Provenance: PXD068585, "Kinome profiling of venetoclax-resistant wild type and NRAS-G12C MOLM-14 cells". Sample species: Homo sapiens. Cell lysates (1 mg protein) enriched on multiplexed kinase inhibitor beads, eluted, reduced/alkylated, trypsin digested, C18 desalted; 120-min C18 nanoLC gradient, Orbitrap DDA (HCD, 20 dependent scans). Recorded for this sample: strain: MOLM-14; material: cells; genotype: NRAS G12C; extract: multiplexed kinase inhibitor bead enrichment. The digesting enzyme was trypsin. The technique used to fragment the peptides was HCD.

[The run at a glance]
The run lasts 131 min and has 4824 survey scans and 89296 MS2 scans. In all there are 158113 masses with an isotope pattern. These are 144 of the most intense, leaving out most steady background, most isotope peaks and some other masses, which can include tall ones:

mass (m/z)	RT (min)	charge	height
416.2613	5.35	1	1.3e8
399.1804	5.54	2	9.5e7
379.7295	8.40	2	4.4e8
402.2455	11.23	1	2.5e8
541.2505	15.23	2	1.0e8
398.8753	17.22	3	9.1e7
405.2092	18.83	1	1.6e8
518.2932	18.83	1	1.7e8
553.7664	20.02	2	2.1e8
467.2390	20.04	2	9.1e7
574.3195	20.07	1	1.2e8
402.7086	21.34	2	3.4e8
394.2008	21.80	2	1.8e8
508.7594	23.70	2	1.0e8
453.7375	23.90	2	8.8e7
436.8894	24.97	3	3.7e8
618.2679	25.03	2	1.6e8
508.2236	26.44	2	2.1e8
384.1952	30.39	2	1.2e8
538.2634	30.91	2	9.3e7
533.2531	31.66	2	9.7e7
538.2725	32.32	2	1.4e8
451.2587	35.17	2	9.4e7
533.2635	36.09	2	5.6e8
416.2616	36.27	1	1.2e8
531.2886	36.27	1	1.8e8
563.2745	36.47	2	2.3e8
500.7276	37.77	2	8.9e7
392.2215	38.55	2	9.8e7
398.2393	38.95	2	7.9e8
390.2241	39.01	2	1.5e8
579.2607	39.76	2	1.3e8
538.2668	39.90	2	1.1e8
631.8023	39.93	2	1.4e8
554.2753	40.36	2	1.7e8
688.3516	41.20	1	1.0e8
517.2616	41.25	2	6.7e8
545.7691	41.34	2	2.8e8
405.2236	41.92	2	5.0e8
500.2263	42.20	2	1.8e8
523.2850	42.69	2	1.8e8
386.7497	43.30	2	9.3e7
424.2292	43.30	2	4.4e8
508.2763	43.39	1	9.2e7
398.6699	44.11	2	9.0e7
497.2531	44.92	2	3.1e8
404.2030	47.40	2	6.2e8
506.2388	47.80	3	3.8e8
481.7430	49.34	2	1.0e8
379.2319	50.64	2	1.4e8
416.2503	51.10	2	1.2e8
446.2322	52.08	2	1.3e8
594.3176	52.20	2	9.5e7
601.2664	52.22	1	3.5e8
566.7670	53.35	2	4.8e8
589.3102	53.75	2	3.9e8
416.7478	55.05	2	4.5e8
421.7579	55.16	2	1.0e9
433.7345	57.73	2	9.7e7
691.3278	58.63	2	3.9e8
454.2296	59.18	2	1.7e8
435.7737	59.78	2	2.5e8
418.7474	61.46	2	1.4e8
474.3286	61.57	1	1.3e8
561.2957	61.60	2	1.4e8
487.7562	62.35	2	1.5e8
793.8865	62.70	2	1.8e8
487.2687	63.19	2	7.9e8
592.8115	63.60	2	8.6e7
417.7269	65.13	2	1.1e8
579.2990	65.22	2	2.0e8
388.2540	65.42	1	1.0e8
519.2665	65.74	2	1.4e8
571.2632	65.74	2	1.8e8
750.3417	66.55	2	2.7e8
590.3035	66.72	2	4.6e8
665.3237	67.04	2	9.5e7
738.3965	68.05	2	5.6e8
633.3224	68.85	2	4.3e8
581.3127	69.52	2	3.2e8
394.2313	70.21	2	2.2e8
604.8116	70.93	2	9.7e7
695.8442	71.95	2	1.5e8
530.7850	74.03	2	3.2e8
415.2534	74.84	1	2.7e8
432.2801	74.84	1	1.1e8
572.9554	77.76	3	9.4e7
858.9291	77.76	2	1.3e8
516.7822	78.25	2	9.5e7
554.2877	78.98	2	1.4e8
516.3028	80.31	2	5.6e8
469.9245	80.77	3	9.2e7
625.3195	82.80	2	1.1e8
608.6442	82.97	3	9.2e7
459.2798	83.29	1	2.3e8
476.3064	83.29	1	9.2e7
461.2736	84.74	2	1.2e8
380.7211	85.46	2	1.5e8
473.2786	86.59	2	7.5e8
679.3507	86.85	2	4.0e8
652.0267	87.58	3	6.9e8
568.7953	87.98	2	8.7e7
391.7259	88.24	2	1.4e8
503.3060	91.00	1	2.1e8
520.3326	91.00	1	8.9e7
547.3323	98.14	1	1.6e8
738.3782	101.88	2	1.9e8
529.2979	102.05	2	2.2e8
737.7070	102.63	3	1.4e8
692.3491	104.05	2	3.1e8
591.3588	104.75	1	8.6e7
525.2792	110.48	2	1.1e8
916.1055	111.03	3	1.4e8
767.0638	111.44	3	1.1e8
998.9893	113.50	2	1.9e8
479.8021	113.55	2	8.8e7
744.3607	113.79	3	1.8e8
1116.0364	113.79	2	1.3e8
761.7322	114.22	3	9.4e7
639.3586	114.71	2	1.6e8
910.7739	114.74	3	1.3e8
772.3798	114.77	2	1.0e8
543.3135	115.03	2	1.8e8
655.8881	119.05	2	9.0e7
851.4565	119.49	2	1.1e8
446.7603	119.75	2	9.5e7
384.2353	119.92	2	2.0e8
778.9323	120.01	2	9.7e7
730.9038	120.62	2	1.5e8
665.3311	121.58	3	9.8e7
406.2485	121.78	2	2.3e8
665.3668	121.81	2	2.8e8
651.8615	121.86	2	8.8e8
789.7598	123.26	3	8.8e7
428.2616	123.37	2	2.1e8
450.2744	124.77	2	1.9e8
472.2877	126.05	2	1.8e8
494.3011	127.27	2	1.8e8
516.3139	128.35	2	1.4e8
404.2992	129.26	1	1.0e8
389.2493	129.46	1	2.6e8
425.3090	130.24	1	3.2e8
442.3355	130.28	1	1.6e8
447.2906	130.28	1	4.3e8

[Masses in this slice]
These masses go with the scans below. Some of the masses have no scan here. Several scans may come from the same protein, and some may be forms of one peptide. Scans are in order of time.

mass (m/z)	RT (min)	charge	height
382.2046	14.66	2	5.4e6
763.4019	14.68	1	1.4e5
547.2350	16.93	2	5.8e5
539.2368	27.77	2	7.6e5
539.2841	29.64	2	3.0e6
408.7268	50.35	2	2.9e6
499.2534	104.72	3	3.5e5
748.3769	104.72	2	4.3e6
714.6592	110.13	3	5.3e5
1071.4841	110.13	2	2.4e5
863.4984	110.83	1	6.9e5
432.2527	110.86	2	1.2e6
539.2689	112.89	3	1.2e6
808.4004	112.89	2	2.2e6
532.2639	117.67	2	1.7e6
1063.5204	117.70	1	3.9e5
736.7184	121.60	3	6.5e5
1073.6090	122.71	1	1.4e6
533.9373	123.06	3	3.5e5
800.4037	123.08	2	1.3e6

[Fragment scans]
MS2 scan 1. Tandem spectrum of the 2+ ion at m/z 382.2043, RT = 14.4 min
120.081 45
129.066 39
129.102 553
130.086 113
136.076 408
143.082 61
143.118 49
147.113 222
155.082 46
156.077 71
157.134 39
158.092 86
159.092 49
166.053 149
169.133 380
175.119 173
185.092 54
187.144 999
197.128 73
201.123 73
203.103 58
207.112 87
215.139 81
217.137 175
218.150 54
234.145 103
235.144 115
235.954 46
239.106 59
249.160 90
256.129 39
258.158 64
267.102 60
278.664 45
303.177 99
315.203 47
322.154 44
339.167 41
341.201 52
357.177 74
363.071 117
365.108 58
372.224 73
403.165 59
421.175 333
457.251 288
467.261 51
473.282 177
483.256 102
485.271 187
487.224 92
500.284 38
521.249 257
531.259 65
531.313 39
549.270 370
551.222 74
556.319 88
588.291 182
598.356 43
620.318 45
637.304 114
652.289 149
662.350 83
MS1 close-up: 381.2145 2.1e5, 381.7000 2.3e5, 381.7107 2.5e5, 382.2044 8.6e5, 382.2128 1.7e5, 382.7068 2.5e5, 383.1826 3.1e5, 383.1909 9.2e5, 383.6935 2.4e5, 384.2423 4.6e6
Sequence: TLKPGTM(ox)
Assignment confidence: 98%
Source protein: Tyrosine-protein kinase Lyn (LYN, P07948) (or a close relative)
Explained peaks: 166.053 [y1] | 187.144 [a2] | 197.128 [b2-H2O] | 203.103 [y2-CH4SO] | 215.139 [b2] | 249.160 [b5(2+)] | 256.129 [internal PGT] | 267.102 [y2] | 357.177 [y4-CH4SO] | 403.165 [y4-H2O] | 421.175 [y4] | 485.271 [y5-CH4SO] | 531.259 [y5-H2O] | 549.270 [y5] | 598.356 [b6] | 662.350 [y6]

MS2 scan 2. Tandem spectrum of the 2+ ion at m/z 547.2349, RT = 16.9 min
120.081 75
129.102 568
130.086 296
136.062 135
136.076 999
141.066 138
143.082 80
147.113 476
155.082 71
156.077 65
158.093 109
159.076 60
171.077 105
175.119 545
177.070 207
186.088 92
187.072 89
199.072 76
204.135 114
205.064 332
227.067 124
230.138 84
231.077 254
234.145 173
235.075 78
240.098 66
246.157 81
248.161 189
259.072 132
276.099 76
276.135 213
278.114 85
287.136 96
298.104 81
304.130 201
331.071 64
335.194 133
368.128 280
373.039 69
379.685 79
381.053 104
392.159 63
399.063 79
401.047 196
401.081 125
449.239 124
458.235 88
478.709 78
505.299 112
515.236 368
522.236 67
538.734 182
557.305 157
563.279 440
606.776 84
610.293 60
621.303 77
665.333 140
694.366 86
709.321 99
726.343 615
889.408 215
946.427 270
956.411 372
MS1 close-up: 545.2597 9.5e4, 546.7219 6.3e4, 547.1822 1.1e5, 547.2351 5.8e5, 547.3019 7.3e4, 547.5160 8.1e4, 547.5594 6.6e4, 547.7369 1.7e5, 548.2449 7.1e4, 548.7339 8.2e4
Sequence: M(ox)GYYNNSTK
Assignment confidence: 99%
Source protein: Tyrosine-protein kinase Lyn (LYN, P07948)
Explained peaks: 129.102 [y1-H2O] | 130.086 [y1-NH3] | 136.076 [imm. Y] | 141.066 [b2-CH4SO] | 147.113 [y1] | 177.070 [a2] | 205.064 [b2] | 248.161 [y2] | 278.114 [internal YN] | 304.130 [b3-CH4SO] | 335.194 [y3] | 368.128 [b3] | 392.159 [internal YNN] | 449.239 [y4] | 515.236 [precursor-CH4SO(2+)] | 563.279 [y5] | 709.321 [y6-NH3] | 726.343 [y6] | 889.408 [y7] | 946.427 [y8]

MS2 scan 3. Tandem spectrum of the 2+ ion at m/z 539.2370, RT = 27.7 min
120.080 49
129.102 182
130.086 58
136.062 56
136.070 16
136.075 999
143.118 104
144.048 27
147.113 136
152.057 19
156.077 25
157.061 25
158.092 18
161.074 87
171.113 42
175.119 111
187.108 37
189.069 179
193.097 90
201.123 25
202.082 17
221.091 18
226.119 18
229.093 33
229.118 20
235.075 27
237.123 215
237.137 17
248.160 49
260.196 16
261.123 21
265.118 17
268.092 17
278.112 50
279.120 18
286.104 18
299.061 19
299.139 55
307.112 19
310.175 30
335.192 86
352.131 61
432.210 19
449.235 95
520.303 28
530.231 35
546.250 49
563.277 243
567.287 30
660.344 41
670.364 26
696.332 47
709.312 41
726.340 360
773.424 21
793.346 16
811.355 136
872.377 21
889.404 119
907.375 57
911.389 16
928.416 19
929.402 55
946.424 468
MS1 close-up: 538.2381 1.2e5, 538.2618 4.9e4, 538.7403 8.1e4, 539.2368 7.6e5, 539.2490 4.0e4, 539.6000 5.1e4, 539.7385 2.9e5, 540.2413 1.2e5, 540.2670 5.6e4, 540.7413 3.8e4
Compared with scan 2, the neutral mass is about 16.00 Da lighter. Recurring here: that scan's y1, y2, y3, y4, y5, y6, y7 and y8. Moved by the same mass: that scan's b2 to 189.069, b3 to 352.131.
Sequence: MGYYNNSTK
Assignment confidence: 99%
Source protein: Tyrosine-protein kinase Lyn (LYN, P07948)
Explained peaks: 129.102 [y1-H2O] | 130.086 [y1-NH3] | 136.075 [imm. Y] | 147.113 [y1] | 161.074 [a2] | 189.069 [b2] | 193.097 [internal GY-CO] | 202.082 [internal NS] | 221.091 [internal GY] | 229.093 [internal NN] | 248.160 [y2] | 278.112 [internal YN] | 335.192 [y3] | 352.131 [b3] | 432.210 [y4-NH3] | 449.235 [y4] | 530.231 [precursor-H2O(2+)] | 546.250 [y5-NH3] | 563.277 [y5] | 709.312 [y6-NH3] | 726.340 [y6] | 872.377 [y7-NH3] | 889.404 [y7] | 928.416 [y8-H2O] | 929.402 [y8-NH3] | 946.424 [y8]

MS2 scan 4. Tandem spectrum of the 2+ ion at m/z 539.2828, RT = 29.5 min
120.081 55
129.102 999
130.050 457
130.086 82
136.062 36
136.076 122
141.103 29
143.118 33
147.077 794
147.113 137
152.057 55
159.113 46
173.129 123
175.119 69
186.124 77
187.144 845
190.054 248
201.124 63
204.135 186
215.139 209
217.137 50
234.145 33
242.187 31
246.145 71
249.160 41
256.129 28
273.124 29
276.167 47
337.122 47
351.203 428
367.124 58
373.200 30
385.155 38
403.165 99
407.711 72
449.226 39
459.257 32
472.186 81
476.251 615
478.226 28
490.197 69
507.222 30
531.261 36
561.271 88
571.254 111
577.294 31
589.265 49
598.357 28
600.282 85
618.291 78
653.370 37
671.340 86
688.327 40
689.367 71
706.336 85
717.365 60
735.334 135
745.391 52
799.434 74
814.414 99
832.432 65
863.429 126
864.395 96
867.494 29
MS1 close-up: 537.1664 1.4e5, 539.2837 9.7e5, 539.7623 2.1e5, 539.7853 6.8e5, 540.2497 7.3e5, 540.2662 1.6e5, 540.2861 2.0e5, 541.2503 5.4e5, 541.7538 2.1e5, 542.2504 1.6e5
Against scan 1, the neutral mass is about 314.16 Da heavier. Recurring here: scan 1's b2, b5(2+) and b6. Moved by the same mass: that scan's y4 to 735.334 (y7 here), y5 to 863.429 (y8 here).
Sequence: TLKPGTM(ox)SVQ
Assignment confidence: 99%
Source protein: Tyrosine-protein kinase Lyn (LYN, P07948)
Explained peaks: 130.050 [y1-NH3] | 147.077 [y1] | 187.144 [a2] | 215.139 [b2] | 246.145 [y2] | 249.160 [b5(2+)] | 256.129 [internal PGT] | 373.200 [b7(2+)] | 403.165 [internal PGTM(ox)] | 407.711 [b8-H2O(2+)] | 490.197 [internal PGTM(ox)S] | 589.265 [internal PGTM(ox)SV] | 598.357 [b6] | 671.340 [y7-CH4SO] | 735.334 [y7] | 745.391 [b7] | 799.434 [y8-CH4SO] | 814.414 [b8-H2O] | 832.432 [b8] | 863.429 [y8] | 867.494 [b9-CH4SO]

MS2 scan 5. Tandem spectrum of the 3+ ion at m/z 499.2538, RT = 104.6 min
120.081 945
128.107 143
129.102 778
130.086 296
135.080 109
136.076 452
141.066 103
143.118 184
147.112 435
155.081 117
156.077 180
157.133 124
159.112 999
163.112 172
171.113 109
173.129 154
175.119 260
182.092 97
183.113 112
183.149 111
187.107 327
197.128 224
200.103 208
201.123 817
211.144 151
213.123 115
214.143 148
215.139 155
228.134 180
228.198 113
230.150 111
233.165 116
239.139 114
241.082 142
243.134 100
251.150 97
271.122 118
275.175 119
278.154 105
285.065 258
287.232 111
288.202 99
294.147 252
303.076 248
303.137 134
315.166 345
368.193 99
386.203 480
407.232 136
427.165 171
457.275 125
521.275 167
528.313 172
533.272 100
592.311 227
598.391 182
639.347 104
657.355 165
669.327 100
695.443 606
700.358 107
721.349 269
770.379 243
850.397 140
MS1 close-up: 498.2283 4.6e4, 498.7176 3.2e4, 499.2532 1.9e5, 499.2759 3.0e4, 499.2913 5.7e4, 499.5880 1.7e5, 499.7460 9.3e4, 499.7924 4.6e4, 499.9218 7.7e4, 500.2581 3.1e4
Sequence: SVQAFLEEANLM(ox)K
Assignment confidence: 99%
Source protein: Tyrosine-protein kinase Lyn (LYN, P07948)
Explained peaks: 120.081 [imm. F] | 129.102 [y1-H2O] | 130.086 [y1-NH3] | 147.112 [y1] | 159.112 [a2] | 187.107 [b2] | 230.150 [y2-CH4SO] | 294.147 [y2] | 315.166 [b3] | 368.193 [b4-H2O] | 386.203 [b4] | 407.232 [y3] | 457.275 [y4-CH4SO] | 521.275 [y4] | 528.313 [y5-CH4SO] | 533.272 [b5] | 592.311 [y5] | 657.355 [y6-CH4SO] | 721.349 [y6] | 850.397 [y7]

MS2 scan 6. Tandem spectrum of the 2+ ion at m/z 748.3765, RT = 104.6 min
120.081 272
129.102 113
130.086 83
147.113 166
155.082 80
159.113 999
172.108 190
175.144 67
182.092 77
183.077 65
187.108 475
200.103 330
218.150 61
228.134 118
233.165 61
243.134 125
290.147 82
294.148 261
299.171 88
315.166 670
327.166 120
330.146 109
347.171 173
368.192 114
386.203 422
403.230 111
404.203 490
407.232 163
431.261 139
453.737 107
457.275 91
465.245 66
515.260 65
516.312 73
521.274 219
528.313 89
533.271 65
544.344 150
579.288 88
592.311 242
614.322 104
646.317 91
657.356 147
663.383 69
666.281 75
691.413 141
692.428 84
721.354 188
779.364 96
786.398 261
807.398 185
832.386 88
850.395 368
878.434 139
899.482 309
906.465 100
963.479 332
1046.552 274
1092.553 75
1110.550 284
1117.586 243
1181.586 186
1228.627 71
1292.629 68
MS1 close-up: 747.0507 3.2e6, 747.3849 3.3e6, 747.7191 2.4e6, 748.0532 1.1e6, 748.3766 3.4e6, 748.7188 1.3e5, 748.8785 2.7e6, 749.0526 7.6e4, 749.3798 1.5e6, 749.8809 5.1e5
Same neutral mass as scan 5, at another charge and at about the same time. Shared peaks include scan 5's b5, y1, y2, y3, y4, y5, y6 and y7.
Sequence: SVQAFLEEANLM(ox)K
Assignment confidence: 99%
Source protein: Tyrosine-protein kinase Lyn (LYN, P07948)
Explained peaks: 120.081 [imm. F] | 129.102 [y1-H2O] | 130.086 [y1-NH3] | 147.113 [y1] | 159.113 [a2] | 172.108 [internal QA-CO] | 187.108 [b2] | 200.103 [internal QA] | 228.134 [internal VQ] | 243.134 [internal LE] | 294.148 [y2] | 299.171 [internal VQA] | 315.166 [b3] | 347.171 [internal QAF] | 368.192 [b4-H2O] | 386.203 [b4] | 407.232 [y3] | 457.275 [y4-CH4SO] | 515.260 [b5-H2O] | 521.274 [y4] | 528.313 [y5-CH4SO] | 533.271 [b5] | 592.311 [y5] | 646.317 [y11-H2O(2+)] | 657.356 [y6-CH4SO] | 721.354 [y6] | 786.398 [y7-CH4SO] | 832.386 [y7-H2O] | 850.395 [y7] | 899.482 [y8-CH4SO] | 963.479 [y8] | 1046.552 [y9-CH4SO] | 1110.550 [y9] | 1117.586 [y10-CH4SO] | 1181.586 [y10] | 1292.629 [y11-NH3]

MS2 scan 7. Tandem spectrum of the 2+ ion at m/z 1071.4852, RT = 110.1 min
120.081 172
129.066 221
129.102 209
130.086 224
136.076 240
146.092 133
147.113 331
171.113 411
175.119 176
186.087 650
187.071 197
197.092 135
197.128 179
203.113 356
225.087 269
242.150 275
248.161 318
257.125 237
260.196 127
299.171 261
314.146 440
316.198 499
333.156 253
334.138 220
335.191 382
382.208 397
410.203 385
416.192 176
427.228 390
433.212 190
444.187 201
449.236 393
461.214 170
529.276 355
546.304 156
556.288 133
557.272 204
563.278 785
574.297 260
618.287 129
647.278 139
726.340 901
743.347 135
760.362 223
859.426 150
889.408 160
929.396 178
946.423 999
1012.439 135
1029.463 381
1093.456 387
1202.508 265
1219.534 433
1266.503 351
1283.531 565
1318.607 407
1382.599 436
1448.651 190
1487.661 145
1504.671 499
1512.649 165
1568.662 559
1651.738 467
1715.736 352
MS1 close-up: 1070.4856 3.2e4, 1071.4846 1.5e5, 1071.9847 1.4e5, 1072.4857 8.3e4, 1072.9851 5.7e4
Against scan 2, this peptide measures about 1048.50 Da heavier. Recurring here: scan 2's y1, y2, y3, y4, y5, y6, y7 and y8.
Sequence: LGAGQFGEVW(kyn)M(ox)GYYNNSTK
Assignment confidence: 90%
Source protein: Tyrosine-protein kinase Lyn (LYN, P07948)
Explained peaks: 120.081 [imm. F] | 129.066 [internal GA] | 129.102 [y1-H2O] | 130.086 [y1-NH3] | 136.076 [imm. Y] | 147.113 [y1] | 171.113 [b2] | 186.087 [internal GQ] | 187.071 [internal GE] | 242.150 [b3] | 248.161 [y2] | 257.125 [internal AGQ] | 299.171 [b4] | 314.146 [internal GAGQ] | 333.156 [internal GQF] | 334.138 [internal FGE] | 335.191 [y3] | 410.203 [b5-NH3] | 427.228 [b5] | 449.236 [y4] | 546.304 [a6] | 556.288 [b6-H2O] | 557.272 [b6-NH3] | 563.278 [y5] | 574.297 [b6] | 726.340 [y6] | 760.362 [b8] | 859.426 [b9] | 889.408 [y7] | 929.396 [y8-NH3] | 946.423 [y8] | 1029.463 [y9-CH4SO] | 1093.456 [y9] | 1219.534 [y10-CH4SO] | 1266.503 [y10-NH3] | 1283.531 [y10] | 1318.607 [y11-CH4SO] | 1382.599 [y11] | 1504.671 [y13-CH4SO] | 1568.662 [y13] | 1651.738 [y14-CH4SO] | 1715.736 [y14]

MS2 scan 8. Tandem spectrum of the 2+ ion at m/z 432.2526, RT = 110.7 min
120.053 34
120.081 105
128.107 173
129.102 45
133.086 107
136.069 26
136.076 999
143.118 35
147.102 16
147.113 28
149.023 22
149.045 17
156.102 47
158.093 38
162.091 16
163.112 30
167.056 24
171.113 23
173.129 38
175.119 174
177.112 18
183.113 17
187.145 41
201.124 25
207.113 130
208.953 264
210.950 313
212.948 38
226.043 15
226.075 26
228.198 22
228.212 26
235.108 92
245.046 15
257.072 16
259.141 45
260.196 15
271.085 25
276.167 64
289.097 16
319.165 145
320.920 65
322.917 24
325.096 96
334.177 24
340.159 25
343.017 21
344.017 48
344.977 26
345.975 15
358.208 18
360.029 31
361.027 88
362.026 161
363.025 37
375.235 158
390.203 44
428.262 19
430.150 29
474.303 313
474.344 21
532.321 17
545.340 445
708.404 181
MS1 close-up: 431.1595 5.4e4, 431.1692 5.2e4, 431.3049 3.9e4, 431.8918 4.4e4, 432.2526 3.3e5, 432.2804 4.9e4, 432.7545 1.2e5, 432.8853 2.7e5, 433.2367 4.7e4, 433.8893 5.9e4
Sequence: (ac)-LYAVVTR
Assignment confidence: 85%
Source protein: Tyrosine-protein kinase Lyn (LYN, P07948)
Explained peaks: 128.107 [a1] | 136.076 [imm. Y] | 143.118 [internal AV-CO] | 156.102 [b1] | 158.093 [y1-NH3] | 171.113 [internal AV] | 173.129 [internal VT-CO] | 175.119 [y1] | 183.113 [internal VT-H2O] | 201.124 [internal VT] | 207.113 [internal YA-CO] | 235.108 [internal YA] | 259.141 [y2-NH3] | 276.167 [y2] | 319.165 [b2] | 334.177 [internal YAV] | 358.208 [y3-NH3] | 375.235 [y3] | 390.203 [b3] | 474.303 [y4] | 545.340 [y5] | 708.404 [y6]

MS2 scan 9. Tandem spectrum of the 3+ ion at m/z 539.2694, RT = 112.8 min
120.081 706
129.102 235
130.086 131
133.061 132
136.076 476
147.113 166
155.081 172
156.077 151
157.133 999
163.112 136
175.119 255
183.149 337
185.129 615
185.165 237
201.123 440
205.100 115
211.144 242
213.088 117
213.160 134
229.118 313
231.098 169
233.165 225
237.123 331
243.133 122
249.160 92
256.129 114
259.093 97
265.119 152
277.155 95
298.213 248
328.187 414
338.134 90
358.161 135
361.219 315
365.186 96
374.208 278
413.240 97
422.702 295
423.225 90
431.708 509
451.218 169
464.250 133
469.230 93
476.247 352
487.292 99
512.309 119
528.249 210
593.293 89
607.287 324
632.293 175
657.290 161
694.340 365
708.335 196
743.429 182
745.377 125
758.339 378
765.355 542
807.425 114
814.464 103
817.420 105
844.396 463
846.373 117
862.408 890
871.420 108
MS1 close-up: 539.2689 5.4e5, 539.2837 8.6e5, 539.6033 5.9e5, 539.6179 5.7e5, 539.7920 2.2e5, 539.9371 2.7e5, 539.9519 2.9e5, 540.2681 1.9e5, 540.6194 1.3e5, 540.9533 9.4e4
Sequence: EEPIYIITEYM(ox)AK
Assignment confidence: 99%
Source protein: Tyrosine-protein kinase Lyn (LYN, P07948)
Explained peaks: 129.102 [y1-H2O] | 130.086 [y1-NH3] | 136.076 [imm. Y] | 147.113 [y1] | 201.123 [y2-NH3] | 231.098 [a2] | 259.093 [b2] | 338.134 [b3-H2O] | 365.186 [y3] | 451.218 [b4-H2O] | 464.250 [y4-CH4SO] | 469.230 [b4] | 528.249 [y4] | 593.293 [y5-CH4SO] | 632.293 [b5] | 657.290 [y5] | 694.340 [y6-CH4SO] | 745.377 [b6] | 758.339 [y6] | 807.425 [y7-CH4SO] | 871.420 [y7]
Looks chimeric with: AILVDLEPGTMDSVR (3+, m/z 539.28): 175.119 [y1] | 185.129 [b2] | 298.213 [b3] | 361.219 [y3] | 476.247 [y4] | 512.309 [b5] | 607.287 [y5] | 708.335 [y6] | 765.355 [y7] | 862.408 [y8]

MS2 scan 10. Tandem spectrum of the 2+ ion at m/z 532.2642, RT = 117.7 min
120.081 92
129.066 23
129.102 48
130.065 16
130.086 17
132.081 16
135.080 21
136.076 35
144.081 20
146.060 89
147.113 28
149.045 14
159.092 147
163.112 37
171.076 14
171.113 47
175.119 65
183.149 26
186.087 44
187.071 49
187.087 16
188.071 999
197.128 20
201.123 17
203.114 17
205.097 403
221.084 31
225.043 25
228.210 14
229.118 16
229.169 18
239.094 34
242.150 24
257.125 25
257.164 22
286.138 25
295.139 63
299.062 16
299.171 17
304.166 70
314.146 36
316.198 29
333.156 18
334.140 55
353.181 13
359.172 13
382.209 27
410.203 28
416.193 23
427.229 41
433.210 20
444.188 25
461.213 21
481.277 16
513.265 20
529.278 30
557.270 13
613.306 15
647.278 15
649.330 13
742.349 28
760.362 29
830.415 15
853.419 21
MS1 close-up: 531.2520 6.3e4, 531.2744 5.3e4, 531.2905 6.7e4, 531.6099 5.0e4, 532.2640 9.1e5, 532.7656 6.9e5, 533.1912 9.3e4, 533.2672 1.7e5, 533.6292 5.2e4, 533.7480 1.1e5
Against scan 7, this peptide measures about 1078.44 Da lighter. Recurring here: scan 7's b2, b3, b4, b5 and b8. Shifted by that mass: scan 7's y11 to 304.166 (y2 here).
Sequence: LGAGQFGEVW
Assignment confidence: 99%
Source protein: Tyrosine-protein kinase Lyn (LYN, P07948) (or a close relative)
Explained peaks: 120.081 [imm. F] | 159.092 [imm. W] | 171.113 [b2] | 186.087 [internal GAG] | 187.087 [y1-H2O] | 205.097 [y1] | 242.150 [b3] | 257.125 [internal AGQ] | 286.138 [internal GEV] | 299.171 [b4] | 304.166 [y2] | 314.146 [internal GAGQ] | 333.156 [internal GQF] | 334.140 [internal FGE] | 410.203 [b5-NH3] | 427.229 [b5] | 433.210 [y3] | 557.270 [b6-NH3] | 613.306 [b7-H2O] | 742.349 [b8-H2O] | 760.362 [b8]

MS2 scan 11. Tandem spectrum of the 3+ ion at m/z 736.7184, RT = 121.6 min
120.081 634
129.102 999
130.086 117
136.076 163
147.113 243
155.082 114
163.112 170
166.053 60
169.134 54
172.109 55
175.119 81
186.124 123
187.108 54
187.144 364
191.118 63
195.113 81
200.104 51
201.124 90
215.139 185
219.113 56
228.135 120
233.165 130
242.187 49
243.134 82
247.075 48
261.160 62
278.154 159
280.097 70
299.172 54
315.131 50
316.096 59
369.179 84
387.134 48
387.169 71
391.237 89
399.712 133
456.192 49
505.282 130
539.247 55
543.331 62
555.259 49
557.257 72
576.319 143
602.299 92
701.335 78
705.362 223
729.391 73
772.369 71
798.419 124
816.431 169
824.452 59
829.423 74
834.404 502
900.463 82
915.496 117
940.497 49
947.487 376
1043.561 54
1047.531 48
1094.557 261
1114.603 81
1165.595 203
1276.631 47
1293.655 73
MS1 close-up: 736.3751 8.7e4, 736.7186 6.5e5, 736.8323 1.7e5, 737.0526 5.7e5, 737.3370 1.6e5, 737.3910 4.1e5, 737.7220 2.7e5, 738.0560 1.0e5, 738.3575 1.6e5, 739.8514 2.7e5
Sequence: TLKPGTMSVQAFLEEANLMK
Assignment confidence: 99%
Source protein: Tyrosine-protein kinase Lyn (LYN, P07948)
Explained peaks: 120.081 [imm. F] | 129.102 [y1-H2O] | 130.086 [y1-NH3] | 147.113 [y1] | 155.082 [internal PG] | 172.109 [internal QA-CO] | 187.108 [internal SV] | 187.144 [a2] | 191.118 [internal AF-CO] | 200.104 [internal QA] | 215.139 [b2] | 219.113 [internal AF] | 228.135 [internal VQ] | 233.165 [internal FL-CO] | 242.187 [internal LK] | 243.134 [internal LE] | 261.160 [internal FL] | 278.154 [y2] | 299.172 [internal VQA] | 315.131 [internal EAN] | 387.169 [internal PGTM] | 391.237 [y3] | 399.712 [b8-H2O(2+)] | 505.282 [y4] | 576.319 [y5] | 705.362 [y6] | 729.391 [b7] | 798.419 [b8-H2O] | 816.431 [b8] | 834.404 [y7] | 900.463 [b17-H2O(2+)] | 915.496 [b9] | 947.487 [y8] | 1043.561 [b10] | 1094.557 [y9] | 1114.603 [b11] | 1165.595 [y10] | 1276.631 [y11-NH3] | 1293.655 [y11]

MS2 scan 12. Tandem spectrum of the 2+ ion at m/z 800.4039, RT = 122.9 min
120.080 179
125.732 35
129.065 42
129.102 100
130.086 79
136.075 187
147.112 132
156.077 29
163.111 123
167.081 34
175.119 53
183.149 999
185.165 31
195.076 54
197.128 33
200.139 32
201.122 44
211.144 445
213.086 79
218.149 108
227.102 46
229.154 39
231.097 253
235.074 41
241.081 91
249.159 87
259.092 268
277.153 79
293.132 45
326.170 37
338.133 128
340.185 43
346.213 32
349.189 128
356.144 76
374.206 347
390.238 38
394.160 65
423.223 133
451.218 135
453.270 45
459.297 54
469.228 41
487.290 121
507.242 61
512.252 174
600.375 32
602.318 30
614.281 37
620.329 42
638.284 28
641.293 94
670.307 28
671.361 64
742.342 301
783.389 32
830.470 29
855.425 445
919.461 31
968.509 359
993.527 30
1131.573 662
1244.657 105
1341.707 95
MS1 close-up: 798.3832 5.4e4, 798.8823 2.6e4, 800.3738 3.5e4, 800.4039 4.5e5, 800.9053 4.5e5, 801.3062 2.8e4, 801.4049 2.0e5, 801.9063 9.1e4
Relative to scan 9, this peptide measures about 15.99 Da lighter. Recurring here: scan 9's b2, b4 and y1. Moved by the same mass: scan 9's y3 to 349.189, y4 to 512.252, y5 to 641.293, y6 to 742.342, y7 to 855.425.
Sequence: EEPIYIITEYMAK
Assignment confidence: 99%
Source protein: Tyrosine-protein kinase Lyn (LYN, P07948)
Explained peaks: 129.102 [y1-H2O] | 130.086 [y1-NH3] | 136.075 [imm. Y] | 147.112 [y1] | 183.149 [internal PI-CO] | 200.139 [y2-H2O] | 201.122 [y2-NH3] | 211.144 [internal PI] | 218.149 [y2] | 227.102 [internal EP] | 231.097 [a2] | 241.081 [b2-H2O] | 249.159 [internal IY-CO] | 259.092 [b2] | 277.153 [internal IY] | 338.133 [b3-H2O] | 340.185 [internal EPI] | 349.189 [y3] | 356.144 [b3] | 374.206 [internal PIY] | 390.238 [internal IYI] | 394.160 [internal TEY] | 451.218 [b4-H2O] | 469.228 [b4] | 487.290 [internal PIYI] | 507.242 [internal ITEY] | 512.252 [y4] | 600.375 [internal PIYII] | 614.281 [b5-H2O] | 641.293 [y5] | 671.361 [y11(2+)] | 742.342 [y6] | 855.425 [y7] | 968.509 [y8] | 1131.573 [y9] | 1244.657 [y10] | 1341.707 [y11]

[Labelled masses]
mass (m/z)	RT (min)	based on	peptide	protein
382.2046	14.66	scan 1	TLKPGTM(ox)	LYN (or a close relative)
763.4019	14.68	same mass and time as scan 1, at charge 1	TLKPGTM(ox)	LYN (or a close relative)
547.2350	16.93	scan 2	M(ox)GYYNNSTK	LYN
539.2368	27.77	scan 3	MGYYNNSTK	LYN
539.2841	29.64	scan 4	TLKPGTM(ox)SVQ	LYN
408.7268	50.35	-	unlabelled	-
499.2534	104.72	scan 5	SVQAFLEEANLM(ox)K	LYN
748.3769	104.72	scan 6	SVQAFLEEANLM(ox)K	LYN
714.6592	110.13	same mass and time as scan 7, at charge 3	LGAGQFGEVW(kyn)M(ox)GYYNNSTK	LYN
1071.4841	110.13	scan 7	LGAGQFGEVW(kyn)M(ox)GYYNNSTK	LYN
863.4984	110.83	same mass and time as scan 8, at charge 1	(ac)-LYAVVTR	LYN
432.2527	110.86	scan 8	(ac)-LYAVVTR	LYN
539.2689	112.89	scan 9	EEPIYIITEYM(ox)AK	LYN
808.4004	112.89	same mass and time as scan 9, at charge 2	EEPIYIITEYM(ox)AK	LYN
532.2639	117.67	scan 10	LGAGQFGEVW	LYN (or a close relative)
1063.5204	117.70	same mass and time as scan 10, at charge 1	LGAGQFGEVW	LYN (or a close relative)
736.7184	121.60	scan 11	TLKPGTMSVQAFLEEANLMK	LYN
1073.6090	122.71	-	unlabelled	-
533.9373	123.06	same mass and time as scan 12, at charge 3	EEPIYIITEYMAK	LYN
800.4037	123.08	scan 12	EEPIYIITEYMAK	LYN

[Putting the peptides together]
- Scans 1, 2, 3, 4, 5, 6, 7, 8, 9, 10, 11 and 12: 9 peptides of Tyrosine-protein kinase Lyn (LYN, P07948). These scans cover residues 253-271, 276-295 and 305-324 of its 512 residues. 2 of the peptides could also come from a close relative.